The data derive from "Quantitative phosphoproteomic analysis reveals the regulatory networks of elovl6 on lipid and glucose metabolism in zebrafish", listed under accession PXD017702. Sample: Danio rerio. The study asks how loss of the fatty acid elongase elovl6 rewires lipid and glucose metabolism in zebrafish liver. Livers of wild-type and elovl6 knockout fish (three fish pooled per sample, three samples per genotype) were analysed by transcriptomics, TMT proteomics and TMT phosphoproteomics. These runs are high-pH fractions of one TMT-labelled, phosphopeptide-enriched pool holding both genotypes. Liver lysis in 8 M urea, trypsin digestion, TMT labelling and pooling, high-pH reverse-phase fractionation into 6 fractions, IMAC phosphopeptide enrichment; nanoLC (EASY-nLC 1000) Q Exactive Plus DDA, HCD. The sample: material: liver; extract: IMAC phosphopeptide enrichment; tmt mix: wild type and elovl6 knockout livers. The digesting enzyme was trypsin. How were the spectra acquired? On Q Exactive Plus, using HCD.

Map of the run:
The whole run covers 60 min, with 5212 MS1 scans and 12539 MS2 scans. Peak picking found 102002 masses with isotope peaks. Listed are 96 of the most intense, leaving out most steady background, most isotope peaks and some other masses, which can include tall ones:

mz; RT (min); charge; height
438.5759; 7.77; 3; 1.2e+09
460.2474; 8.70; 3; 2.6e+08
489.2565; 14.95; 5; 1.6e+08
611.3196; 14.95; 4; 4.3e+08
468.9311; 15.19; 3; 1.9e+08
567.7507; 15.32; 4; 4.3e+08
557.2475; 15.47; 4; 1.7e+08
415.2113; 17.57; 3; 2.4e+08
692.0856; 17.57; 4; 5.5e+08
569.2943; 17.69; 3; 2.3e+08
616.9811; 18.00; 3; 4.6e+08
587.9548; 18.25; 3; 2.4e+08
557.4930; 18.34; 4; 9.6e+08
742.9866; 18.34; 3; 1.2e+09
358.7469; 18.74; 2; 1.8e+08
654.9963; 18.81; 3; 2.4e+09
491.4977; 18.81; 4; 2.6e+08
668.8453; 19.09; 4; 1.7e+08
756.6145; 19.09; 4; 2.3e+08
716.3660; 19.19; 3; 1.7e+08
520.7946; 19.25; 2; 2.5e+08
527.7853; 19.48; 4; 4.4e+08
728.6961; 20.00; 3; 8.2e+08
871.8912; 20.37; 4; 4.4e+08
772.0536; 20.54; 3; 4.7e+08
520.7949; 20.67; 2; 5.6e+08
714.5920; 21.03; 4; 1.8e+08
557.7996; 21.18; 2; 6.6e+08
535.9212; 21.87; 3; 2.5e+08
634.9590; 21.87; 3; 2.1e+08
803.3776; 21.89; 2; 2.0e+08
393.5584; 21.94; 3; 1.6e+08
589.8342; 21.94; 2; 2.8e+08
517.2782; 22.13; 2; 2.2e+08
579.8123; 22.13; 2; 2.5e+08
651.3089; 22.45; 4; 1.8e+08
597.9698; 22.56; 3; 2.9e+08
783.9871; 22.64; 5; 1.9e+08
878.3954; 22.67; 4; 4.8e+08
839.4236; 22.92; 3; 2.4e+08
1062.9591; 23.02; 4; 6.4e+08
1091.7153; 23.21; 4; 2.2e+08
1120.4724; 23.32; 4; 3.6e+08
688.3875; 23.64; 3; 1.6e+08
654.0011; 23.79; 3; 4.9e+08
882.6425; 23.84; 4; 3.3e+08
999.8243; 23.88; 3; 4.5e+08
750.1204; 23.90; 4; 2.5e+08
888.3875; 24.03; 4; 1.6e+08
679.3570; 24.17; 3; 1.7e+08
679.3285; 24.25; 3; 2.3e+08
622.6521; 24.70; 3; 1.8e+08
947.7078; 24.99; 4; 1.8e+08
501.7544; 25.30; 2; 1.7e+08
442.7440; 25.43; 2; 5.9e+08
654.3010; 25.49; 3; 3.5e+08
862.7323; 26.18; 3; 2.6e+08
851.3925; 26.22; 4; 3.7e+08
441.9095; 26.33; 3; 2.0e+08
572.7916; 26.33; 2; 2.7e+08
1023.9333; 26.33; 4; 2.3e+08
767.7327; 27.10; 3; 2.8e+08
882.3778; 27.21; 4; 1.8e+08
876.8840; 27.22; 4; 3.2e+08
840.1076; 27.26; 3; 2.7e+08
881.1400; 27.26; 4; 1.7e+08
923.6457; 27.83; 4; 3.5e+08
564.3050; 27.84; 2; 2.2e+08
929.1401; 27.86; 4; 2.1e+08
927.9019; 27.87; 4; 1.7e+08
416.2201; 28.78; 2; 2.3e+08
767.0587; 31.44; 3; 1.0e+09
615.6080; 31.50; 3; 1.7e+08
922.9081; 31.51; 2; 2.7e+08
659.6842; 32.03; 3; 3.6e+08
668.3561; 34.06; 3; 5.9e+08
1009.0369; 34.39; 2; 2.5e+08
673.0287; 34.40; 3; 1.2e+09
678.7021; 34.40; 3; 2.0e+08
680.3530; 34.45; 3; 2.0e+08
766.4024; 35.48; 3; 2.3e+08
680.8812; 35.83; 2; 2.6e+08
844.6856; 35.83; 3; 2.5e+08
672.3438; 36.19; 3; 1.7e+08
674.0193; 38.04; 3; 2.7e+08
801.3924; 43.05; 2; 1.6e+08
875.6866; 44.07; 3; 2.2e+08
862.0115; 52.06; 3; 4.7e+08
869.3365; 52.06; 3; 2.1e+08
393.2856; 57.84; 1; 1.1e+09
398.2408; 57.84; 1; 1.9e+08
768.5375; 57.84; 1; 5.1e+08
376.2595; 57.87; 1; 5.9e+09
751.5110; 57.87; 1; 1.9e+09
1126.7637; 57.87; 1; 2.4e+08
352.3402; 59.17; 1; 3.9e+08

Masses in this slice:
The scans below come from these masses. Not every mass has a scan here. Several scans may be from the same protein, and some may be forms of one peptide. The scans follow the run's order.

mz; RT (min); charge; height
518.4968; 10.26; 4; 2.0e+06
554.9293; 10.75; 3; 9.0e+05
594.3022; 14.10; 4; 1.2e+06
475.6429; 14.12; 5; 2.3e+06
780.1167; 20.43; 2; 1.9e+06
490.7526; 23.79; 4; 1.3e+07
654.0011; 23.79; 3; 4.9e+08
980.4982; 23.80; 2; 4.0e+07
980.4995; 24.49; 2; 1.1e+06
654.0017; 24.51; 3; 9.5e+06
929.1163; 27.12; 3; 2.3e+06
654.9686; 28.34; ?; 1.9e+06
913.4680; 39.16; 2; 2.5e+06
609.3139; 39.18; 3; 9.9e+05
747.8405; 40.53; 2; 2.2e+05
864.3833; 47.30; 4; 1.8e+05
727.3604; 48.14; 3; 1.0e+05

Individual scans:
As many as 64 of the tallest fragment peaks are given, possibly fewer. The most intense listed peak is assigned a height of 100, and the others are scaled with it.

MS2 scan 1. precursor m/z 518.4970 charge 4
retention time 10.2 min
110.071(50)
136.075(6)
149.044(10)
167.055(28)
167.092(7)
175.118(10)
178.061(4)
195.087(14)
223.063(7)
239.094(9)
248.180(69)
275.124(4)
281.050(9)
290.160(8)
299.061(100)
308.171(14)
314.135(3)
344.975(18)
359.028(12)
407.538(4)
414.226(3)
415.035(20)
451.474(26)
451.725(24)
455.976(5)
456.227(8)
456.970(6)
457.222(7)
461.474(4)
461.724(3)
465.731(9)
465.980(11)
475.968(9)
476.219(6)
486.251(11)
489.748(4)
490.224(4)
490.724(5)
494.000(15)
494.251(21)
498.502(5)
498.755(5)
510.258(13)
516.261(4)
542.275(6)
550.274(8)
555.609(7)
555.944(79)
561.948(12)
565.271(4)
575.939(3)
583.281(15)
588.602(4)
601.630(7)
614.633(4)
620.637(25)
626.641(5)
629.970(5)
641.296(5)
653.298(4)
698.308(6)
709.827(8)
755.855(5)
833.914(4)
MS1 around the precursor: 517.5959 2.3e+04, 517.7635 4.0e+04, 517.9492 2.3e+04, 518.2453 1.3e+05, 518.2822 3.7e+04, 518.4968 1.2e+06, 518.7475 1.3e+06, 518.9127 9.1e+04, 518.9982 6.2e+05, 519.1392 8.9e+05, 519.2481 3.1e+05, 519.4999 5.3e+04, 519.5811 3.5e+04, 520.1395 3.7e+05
Identified fragments: -
Assignment: unassigned

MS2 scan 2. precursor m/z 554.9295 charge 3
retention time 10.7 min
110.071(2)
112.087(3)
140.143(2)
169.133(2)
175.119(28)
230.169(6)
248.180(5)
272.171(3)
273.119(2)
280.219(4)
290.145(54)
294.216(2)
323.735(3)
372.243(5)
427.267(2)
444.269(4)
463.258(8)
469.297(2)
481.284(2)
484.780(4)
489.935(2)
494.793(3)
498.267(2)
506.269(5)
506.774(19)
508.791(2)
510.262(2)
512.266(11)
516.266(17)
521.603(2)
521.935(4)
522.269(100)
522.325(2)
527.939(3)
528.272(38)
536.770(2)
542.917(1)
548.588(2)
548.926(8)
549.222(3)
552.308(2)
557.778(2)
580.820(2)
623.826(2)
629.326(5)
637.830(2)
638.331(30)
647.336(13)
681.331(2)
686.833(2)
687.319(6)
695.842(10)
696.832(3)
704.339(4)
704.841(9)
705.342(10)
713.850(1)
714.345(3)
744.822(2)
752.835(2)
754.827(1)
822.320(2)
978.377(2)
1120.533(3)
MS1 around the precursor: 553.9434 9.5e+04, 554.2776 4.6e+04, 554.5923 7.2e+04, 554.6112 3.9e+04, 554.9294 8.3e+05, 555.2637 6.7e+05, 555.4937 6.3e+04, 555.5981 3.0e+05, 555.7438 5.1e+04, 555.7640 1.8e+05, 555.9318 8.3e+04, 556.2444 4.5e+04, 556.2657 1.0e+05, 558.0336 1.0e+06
Identified fragments: 175.119 is y1; 290.145 is y2; 549.222 is y5; 822.320 is y8; 294.216 is b1^2; 557.778 is b6^2; 687.319 is b9^2; 273.119 is y2-NH3; 978.377 is y10-H3PO4; 372.243 is b3-H3PO4^2; 444.269 is b5-H3PO4^2; 508.791 is b6-H3PO4^2; 552.308 is b7-H3PO4^2; 580.820 is b8-H3PO4^2; 638.331 is b9-H3PO4^2; 695.842 is b10-H3PO4^2; 522.269 is precursor-H3PO4^3; 548.926 is precursor-H2O^3; 112.087 is imm R-NH3; 230.169 is cleaved tag
Assignment: (+229.16)-K(+229.16)SS(+79.97)GSESGDDR
Confidence: 75%
Competing matches: (+229.16)-K(+229.16)S(+79.97)SGSESGDDR - 20%
Protein: RNA polymerase II-associated factor 1 homolog (paf1, Q4U0S5)

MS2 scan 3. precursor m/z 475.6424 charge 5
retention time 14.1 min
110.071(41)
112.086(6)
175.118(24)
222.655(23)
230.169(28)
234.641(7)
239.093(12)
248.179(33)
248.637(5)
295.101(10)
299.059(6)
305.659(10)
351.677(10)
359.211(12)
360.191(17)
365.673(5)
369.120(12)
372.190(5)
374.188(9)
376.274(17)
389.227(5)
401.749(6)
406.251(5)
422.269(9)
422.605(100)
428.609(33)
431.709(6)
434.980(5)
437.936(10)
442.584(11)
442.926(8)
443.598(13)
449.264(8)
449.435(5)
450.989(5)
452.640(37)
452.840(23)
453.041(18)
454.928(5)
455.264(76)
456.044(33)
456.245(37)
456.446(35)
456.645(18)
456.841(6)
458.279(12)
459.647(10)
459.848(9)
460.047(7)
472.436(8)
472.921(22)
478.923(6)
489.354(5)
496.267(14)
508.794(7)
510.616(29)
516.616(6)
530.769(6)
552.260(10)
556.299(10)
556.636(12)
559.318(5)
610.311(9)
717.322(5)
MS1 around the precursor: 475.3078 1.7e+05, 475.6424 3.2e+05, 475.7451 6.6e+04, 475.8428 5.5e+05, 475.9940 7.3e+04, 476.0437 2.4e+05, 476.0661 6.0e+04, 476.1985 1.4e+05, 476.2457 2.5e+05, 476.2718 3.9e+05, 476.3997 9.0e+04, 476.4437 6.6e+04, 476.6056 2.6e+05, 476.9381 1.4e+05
Identified fragments: 175.118 is y1; 222.655 is y3^2; 431.709 is y6^2; 359.211 is b1; 496.267 is b2; 248.637 is b2^2; 610.311 is b3; 305.659 is b3^2; 374.188 is b4^2; 449.264 is b7^3; 365.673 is b4-NH3^2; 456.044 is precursor-H3PO4^5; 110.071 is imm H; 112.086 is imm R-NH3; 230.169 is cleaved tag; 456.245 is precursor-H3PO4^5 iso1; 456.446 is precursor-H3PO4^5 iso2; 456.645 is precursor-H3PO4^5 iso3
Assignment: (+229.16)-EHNHLK(+229.16)QS(+79.97)C(+57.02)EELRR
Confidence: 99%
Protein: Disks large homolog 5a isoform X1 (dlg5a, A0AB32T3B5)

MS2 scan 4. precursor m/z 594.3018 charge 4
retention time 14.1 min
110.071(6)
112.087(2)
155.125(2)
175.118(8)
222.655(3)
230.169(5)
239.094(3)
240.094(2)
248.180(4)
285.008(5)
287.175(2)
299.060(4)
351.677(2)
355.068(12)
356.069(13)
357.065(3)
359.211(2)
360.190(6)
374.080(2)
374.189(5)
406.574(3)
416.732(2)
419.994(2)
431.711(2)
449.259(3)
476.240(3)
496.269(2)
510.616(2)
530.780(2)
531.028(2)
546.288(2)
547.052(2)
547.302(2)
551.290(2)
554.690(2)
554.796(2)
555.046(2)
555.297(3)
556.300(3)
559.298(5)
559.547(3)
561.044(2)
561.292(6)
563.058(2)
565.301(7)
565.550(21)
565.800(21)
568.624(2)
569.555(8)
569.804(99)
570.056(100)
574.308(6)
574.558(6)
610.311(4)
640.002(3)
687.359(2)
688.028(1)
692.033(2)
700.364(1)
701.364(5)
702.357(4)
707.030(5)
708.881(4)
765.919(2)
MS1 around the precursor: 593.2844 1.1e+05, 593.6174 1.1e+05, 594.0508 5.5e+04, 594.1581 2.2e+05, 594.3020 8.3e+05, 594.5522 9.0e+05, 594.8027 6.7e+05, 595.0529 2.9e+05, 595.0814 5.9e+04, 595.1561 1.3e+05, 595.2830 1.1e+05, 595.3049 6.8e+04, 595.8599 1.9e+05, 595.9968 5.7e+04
Same neutral mass as scan 3, in a different charge state and at about the same time. The peaks in common include that scan's b1, b2, b3, b4^2, b7^3, y1, y3^2 and y6^2.
Identified fragments: 175.118 is y1; 222.655 is y3^2; 287.175 is y4^2; 431.711 is y6^2; 359.211 is b1; 496.269 is b2; 610.311 is b3; 374.189 is b4^2; 406.574 is b6^3; 449.259 is b7^3; 708.881 is y9-H3PO4^2; 569.804 is precursor-H3PO4^4; 110.071 is imm H; 112.087 is imm R-NH3; 230.169 is cleaved tag; 570.056 is precursor-H3PO4^4 iso1
Assignment: (+229.16)-EHNHLK(+229.16)QS(+79.97)C(+57.02)EELRR
Confidence: 99%
Protein: Disks large homolog 5a isoform X1 (dlg5a, A0AB32T3B5)

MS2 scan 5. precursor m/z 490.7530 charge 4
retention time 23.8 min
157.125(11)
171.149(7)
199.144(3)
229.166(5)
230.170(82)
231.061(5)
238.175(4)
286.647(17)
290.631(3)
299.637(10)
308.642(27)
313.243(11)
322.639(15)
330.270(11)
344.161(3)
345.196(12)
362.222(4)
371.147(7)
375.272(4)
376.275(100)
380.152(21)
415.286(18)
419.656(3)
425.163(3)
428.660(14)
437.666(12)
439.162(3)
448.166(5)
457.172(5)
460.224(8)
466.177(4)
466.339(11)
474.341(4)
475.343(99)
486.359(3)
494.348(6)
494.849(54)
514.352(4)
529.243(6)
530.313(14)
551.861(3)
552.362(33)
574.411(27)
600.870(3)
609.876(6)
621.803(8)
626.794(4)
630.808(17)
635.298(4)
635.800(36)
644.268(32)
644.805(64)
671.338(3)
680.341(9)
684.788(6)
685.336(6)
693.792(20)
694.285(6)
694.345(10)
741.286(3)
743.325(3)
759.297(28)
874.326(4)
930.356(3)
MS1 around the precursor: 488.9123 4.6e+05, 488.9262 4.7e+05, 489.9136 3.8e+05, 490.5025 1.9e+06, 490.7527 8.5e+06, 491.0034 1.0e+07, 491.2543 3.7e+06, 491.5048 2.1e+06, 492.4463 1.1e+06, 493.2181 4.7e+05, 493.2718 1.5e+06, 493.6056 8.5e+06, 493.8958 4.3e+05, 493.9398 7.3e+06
Identified fragments: 376.275 is y1; 475.343 is y2; 238.175 is y2^2; 574.411 is y3; 466.339 is y4^2; 494.849 is y5^2; 552.362 is y6^2; 609.876 is y7^2; 345.196 is b1; 460.224 is b2; 693.792 is b8^2; 743.325 is b9^2; 600.870 is y7-H2O^2; 529.243 is b3-H3PO4; 644.268 is b4-H3PO4; 759.297 is b5-H3PO4; 874.326 is b6-H3PO4; 644.805 is b8-H3PO4^2; 684.788 is b8-H2O^2; 694.345 is b9-H3PO4^2; 171.149 is internal-VV-CO; 199.144 is internal-VV; 231.061 is internal-DD; 415.286 is internal-GK(+229.16); 514.352 is internal-GK(+229.16)V; 530.313 is internal-DGK(+229.16); 230.170 is cleaved tag
Assignment: (+229.16)-DDS(+79.97)DDDGK(+229.16)VVK(+229.16)
Confidence: 99%
Protein: Nuclear ubiquitous casein and cyclin-dependent kinase substrate 1b (nucks1b, A6H8R5)

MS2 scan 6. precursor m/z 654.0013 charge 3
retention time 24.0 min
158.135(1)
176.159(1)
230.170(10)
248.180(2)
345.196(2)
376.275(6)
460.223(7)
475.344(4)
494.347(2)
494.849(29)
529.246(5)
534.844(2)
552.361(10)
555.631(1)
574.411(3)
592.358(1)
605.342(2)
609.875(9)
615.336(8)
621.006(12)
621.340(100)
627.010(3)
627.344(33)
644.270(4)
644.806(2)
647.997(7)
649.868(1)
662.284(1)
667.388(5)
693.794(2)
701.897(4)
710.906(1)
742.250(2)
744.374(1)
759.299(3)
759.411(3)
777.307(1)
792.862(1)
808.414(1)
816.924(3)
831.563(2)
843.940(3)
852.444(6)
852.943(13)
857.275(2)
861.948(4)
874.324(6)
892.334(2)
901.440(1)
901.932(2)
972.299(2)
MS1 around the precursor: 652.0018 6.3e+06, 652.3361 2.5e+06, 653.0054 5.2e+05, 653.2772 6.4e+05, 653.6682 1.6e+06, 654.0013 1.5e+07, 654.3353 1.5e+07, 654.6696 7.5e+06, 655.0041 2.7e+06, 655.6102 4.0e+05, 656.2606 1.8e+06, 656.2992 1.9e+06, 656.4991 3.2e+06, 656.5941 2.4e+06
Same neutral mass as scan 5, in a different charge state and at about the same time. Shared peaks include that scan's b2, b8^2, y1, y2, y3, y5^2, y6^2 and y7^2.
Identified fragments: 376.275 is y1; 475.344 is y2; 574.411 is y3; 494.849 is y5^2; 552.361 is y6^2; 609.875 is y7^2; 667.388 is y8^2; 345.196 is b1; 460.223 is b2; 742.250 is b4; 857.275 is b5; 972.299 is b6; 693.794 is b8^2; 792.862 is b10^2; 701.897 is y9-H3PO4^2; 759.411 is y10-H3PO4^2; 529.246 is b3-H3PO4; 644.270 is b4-H3PO4; 759.299 is b5-H3PO4; 874.324 is b6-H3PO4; 644.806 is b8-H3PO4^2; 621.340 is precursor-H3PO4^3; 647.997 is precursor-H2O^3; 230.170 is cleaved tag
Assignment: (+229.16)-DDS(+79.97)DDDGK(+229.16)VVK(+229.16)
Confidence: 99%
Protein: Nuclear ubiquitous casein and cyclin-dependent kinase substrate 1b (nucks1b, A6H8R5)

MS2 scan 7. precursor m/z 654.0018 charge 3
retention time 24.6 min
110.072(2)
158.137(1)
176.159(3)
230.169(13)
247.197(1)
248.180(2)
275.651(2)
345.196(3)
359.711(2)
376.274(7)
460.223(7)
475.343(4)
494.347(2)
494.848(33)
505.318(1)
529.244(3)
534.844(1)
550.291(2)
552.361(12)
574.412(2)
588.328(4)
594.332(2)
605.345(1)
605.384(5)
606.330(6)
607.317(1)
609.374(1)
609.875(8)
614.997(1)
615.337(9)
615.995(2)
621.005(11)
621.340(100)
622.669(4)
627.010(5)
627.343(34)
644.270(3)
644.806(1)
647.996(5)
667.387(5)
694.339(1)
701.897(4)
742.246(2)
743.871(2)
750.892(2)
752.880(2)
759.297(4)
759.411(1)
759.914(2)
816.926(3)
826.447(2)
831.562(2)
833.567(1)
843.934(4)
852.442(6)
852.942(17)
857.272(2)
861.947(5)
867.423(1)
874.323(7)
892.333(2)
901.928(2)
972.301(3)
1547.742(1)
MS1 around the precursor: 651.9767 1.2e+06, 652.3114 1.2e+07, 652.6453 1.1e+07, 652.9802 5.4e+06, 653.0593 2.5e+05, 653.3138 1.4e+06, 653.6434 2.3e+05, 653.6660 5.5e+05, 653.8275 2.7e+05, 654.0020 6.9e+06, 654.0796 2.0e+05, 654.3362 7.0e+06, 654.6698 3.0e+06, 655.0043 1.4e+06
The same neutral mass as scan 5, at another charge. Shared peaks include that scan's b1, b2, y1, y2, y3, y5^2, y6^2 and y7^2.
Identified fragments: 376.274 is y1; 475.343 is y2; 574.412 is y3; 494.848 is y5^2; 552.361 is y6^2; 609.875 is y7^2; 667.387 is y8^2; 750.892 is y9^2; 345.196 is b1; 460.223 is b2; 742.246 is b4; 857.272 is b5; 972.301 is b6; 701.897 is y9-H3PO4^2; 759.411 is y10-H3PO4^2; 529.244 is b3-H3PO4; 644.270 is b4-H3PO4; 759.297 is b5-H3PO4; 874.323 is b6-H3PO4; 644.806 is b8-H3PO4^2; 694.339 is b9-H3PO4^2; 743.871 is b10-H3PO4^2; 621.340 is precursor-H3PO4^3; 647.996 is precursor-H2O^3; 230.169 is cleaved tag; 759.914 is y10-H3PO4^2 iso1
Assignment: (+229.16)-DDS(+79.97)DDDGK(+229.16)VVK(+229.16)
Confidence: 99%
Protein: Nuclear ubiquitous casein and cyclin-dependent kinase substrate 1b (nucks1b, A6H8R5)

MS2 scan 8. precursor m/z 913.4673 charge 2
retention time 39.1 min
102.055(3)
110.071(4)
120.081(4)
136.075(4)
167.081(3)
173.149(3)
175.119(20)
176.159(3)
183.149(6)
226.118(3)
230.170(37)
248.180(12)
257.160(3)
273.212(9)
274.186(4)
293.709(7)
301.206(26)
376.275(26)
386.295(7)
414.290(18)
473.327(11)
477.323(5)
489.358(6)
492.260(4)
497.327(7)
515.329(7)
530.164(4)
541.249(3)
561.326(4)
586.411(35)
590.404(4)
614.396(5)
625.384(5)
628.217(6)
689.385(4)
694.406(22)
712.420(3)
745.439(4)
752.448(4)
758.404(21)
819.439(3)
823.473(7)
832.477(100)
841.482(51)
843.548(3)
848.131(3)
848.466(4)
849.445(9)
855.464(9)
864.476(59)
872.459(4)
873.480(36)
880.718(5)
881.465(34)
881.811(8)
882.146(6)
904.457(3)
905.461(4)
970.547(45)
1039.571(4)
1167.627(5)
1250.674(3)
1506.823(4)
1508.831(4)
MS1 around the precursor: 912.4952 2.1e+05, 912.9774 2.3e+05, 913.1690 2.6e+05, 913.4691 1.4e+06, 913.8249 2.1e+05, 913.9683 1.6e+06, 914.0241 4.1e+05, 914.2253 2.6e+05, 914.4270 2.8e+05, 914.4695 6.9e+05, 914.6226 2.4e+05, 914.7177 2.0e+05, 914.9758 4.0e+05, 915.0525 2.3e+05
Identified fragments: 175.119 is y1; 274.186 is y2; 515.329 is y5; 614.396 is y6; 745.439 is y7; 970.547 is y9; 301.206 is b1; 414.290 is b2; 561.326 is b3; 689.385 is b4; 257.160 is y2-NH3; 1039.571 is y10-H3PO4; 1167.627 is y11-H3PO4; 497.327 is b3-CH4SO; 625.384 is b4-CH4SO; 758.404 is b5-H3PO4; 855.464 is b6-H3PO4; 273.212 is a1; 386.295 is a2; 864.476 is precursor-H3PO4^2; 881.465 is precursor-CH4SO^2; 904.457 is precursor-H2O^2; 230.170 is cleaved tag
Assignment: (+229.16)-ALM(+15.99)QS(+79.97)PQMVAAVVR
Confidence: 99%
Protein: Junction plakoglobin a (jupa, Q9PVF7)

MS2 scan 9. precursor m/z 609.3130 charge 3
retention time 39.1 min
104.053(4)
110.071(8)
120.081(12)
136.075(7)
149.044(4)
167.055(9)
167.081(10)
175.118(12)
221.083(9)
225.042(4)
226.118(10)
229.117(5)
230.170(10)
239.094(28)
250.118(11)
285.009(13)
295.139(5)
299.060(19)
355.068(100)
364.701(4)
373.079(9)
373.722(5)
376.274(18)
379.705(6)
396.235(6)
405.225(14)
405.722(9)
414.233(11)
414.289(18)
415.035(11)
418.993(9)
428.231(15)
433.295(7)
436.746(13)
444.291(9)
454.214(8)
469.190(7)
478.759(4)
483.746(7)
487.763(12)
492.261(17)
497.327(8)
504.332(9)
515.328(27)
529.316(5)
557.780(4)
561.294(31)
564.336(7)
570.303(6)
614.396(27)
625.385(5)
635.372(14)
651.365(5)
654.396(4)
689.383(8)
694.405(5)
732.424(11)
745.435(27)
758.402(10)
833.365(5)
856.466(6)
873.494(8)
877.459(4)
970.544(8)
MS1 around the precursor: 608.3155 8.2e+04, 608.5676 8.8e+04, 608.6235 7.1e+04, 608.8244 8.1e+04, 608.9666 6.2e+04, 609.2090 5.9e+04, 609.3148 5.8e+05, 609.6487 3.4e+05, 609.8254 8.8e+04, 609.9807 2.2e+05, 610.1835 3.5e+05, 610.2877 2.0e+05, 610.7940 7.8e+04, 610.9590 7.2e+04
Same neutral mass as scan 8, in a different charge state and at about the same time. The peaks in common include scan 8's b2, b4, y1, y5, y6, y7 and y9.
Identified fragments: 175.118 is y1; 444.291 is y4; 515.328 is y5; 614.396 is y6; 745.435 is y7; 873.494 is y8; 970.544 is y9; 414.289 is b2; 689.383 is b4; 856.466 is y8-NH3; 497.327 is b3-CH4SO; 625.385 is b4-CH4SO; 758.402 is b5-H3PO4; 104.053 is imm M; 230.170 is cleaved tag
Assignment: (+229.16)-ALM(+15.99)QS(+79.97)PQMVAAVVR
Confidence: 99%
Protein: Junction plakoglobin a (jupa, Q9PVF7)

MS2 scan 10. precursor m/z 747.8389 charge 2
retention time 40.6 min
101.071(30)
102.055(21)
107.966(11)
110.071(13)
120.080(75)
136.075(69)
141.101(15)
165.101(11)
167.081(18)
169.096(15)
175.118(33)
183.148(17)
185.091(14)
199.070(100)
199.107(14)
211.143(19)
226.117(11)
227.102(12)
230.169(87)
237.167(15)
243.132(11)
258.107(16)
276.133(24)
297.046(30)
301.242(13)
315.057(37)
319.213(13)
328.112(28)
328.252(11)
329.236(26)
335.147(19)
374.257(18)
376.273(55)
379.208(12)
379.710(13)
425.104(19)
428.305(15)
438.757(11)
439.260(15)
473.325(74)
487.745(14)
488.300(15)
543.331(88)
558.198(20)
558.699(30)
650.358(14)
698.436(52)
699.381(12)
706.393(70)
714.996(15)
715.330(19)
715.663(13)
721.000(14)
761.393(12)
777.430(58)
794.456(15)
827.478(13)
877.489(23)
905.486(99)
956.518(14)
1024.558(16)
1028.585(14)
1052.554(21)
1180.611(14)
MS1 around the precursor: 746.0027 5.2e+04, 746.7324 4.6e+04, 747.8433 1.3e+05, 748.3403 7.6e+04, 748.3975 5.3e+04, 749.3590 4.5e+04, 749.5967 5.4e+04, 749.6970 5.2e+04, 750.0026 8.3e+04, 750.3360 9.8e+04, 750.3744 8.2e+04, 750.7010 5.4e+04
Identified fragments: 315.057 is y2; 329.236 is b1; 428.305 is b2; 543.331 is b3; 706.393 is b4; 777.430 is b5; 905.486 is b6; 1052.554 is b7; 1180.611 is b8; 297.046 is y2-H2O; 425.104 is y3-H2O; 301.242 is a1; 877.489 is a6; 1024.558 is a7; 101.071 is imm Q; 102.055 is imm E; 120.080 is imm F; 136.075 is imm Y; 230.169 is cleaved tag
Assignment: (+229.16)-VVDYAQFQES(+79.97)
Confidence: 99%
Protein: Nuclear ubiquitous casein and cyclin-dependent kinase substrate 1b (nucks1b, A6H8R5)

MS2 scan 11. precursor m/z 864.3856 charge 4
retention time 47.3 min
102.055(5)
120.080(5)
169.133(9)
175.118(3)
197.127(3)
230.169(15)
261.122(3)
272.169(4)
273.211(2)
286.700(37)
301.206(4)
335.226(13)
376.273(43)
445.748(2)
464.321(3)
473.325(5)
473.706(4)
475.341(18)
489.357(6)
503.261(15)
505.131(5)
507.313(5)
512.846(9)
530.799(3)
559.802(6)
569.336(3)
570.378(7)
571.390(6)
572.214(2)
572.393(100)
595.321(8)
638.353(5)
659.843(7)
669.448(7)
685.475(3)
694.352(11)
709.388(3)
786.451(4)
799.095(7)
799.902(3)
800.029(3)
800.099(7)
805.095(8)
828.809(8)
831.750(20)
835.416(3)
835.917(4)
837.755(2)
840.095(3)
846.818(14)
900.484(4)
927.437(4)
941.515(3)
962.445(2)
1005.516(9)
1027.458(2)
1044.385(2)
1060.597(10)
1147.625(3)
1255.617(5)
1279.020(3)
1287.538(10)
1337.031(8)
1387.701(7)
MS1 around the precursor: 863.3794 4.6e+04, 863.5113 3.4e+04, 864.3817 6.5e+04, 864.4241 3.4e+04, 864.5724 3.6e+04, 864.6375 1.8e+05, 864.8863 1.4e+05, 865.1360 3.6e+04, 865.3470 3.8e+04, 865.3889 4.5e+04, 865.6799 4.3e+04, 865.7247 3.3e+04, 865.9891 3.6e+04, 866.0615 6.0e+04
Identified fragments: 376.273 is y1; 475.341 is y2; 572.393 is y3; 286.700 is y3^2; 685.475 is y4; 445.748 is b5^2; 1005.516 is b6; 503.261 is b6^2; 559.802 is b7^2; 595.321 is b8^2; 659.843 is b9^2; 1387.701 is b10-H3PO4; 694.352 is b10-H3PO4^2; 799.902 is b12-H3PO4^2; 835.416 is b13-H3PO4^2; 1279.020 is b20-H3PO4^2; 169.133 is internal-PV-CO; 197.127 is internal-PV; 505.131 is internal-C(+57.02)NDD; 102.055 is imm E; 120.080 is imm F; 230.169 is cleaved tag; 835.917 is b13-H3PO4^2 iso1
Assignment: (+229.16)-RDEFLDLAES(+79.97)PNASDS(+79.97)EC(+57.02)NDDIPVK(+229.16)
Confidence: 60%
Competing matches: (+229.16)-RDEFLDLAES(+79.97)PNAS(+79.97)DSEC(+57.02)NDDIPVK(+229.16) - 35%
Protein: GRAM domain-containing protein 4 isoform X1 (gramd4b, A0A8M2BA25)

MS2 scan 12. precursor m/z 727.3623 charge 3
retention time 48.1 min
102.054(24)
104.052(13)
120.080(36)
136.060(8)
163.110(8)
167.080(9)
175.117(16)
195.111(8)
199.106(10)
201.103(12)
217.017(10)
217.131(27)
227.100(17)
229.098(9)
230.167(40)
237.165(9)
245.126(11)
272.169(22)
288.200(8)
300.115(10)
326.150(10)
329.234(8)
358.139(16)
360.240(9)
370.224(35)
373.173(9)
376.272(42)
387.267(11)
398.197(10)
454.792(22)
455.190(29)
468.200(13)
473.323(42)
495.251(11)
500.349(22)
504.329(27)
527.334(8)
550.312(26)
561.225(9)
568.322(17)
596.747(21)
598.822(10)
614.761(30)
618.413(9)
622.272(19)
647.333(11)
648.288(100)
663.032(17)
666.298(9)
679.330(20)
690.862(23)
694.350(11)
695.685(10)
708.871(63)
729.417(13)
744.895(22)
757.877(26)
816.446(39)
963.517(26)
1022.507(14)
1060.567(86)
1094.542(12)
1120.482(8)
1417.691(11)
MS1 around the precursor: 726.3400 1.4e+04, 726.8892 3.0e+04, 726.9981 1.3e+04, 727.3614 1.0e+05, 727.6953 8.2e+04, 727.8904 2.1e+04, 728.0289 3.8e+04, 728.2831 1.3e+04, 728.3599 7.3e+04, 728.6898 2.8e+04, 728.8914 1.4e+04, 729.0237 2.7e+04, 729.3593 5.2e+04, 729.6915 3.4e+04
Identified fragments: 175.117 is y1; 288.200 is y2; 387.267 is y3; 500.349 is y4; 729.417 is y6; 816.446 is y7; 963.517 is y8; 1060.567 is y9; 1417.691 is y12; 757.877 is y13^2; 468.200 is b2; 666.298 is b4; 1120.482 is b8; 370.224 is b2-H3PO4; 568.322 is b4-H3PO4; 648.288 is b4-H2O; 1022.507 is b8-H3PO4; 326.150 is internal-PPM; 358.139 is internal-PME; 455.190 is internal-PPME; 561.225 is internal-PFSND; 102.054 is imm E; 104.052 is imm M; 120.080 is imm F; 230.167 is cleaved tag
Assignment: (+229.16)-AS(+79.97)PTPPMEPFSNDIVLR
Confidence: 99%
Protein: Centrosomal protein of 192 kDa isoform X1 (cep192, A0A8M3AQD1)

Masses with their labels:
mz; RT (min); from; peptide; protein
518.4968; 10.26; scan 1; unassigned; -
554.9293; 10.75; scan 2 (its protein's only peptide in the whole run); (+229.16)-K(+229.16)SS(+79.97)GSESGDDR (site uncertain); paf1 (rests on one peptide)
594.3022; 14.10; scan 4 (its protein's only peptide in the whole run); (+229.16)-EHNHLK(+229.16)QS(+79.97)C(+57.02)EELRR; dlg5a (rests on one peptide)
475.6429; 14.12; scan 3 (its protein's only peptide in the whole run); (+229.16)-EHNHLK(+229.16)QS(+79.97)C(+57.02)EELRR; dlg5a (rests on one peptide)
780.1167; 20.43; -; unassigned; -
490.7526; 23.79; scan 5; (+229.16)-DDS(+79.97)DDDGK(+229.16)VVK(+229.16); nucks1b
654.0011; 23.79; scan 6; (+229.16)-DDS(+79.97)DDDGK(+229.16)VVK(+229.16); nucks1b
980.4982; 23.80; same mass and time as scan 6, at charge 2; (+229.16)-DDS(+79.97)DDDGK(+229.16)VVK(+229.16); nucks1b
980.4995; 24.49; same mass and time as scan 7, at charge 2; (+229.16)-DDS(+79.97)DDDGK(+229.16)VVK(+229.16); nucks1b
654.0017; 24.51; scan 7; (+229.16)-DDS(+79.97)DDDGK(+229.16)VVK(+229.16); nucks1b
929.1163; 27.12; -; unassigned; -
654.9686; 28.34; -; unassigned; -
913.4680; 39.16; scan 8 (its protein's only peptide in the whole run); (+229.16)-ALM(+15.99)QS(+79.97)PQMVAAVVR; jupa (rests on one peptide)
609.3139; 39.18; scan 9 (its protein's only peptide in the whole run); (+229.16)-ALM(+15.99)QS(+79.97)PQMVAAVVR; jupa (rests on one peptide)
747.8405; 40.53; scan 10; (+229.16)-VVDYAQFQES(+79.97); nucks1b
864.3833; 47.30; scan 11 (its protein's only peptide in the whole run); (+229.16)-RDEFLDLAES(+79.97)PNASDS(+79.97)EC(+57.02)NDDIPVK(+229.16) (site uncertain); gramd4b (rests on one peptide)
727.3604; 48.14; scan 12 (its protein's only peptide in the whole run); (+229.16)-AS(+79.97)PTPPMEPFSNDIVLR; cep192 (rests on one peptide)

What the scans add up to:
- Scans 5, 6, 7 and 10: 2 peptides of Nuclear ubiquitous casein and cyclin-dependent kinase substrate 1b (nucks1b, A6H8R5). These scans cover residues 10-19 and 97-107 of its 300 residues.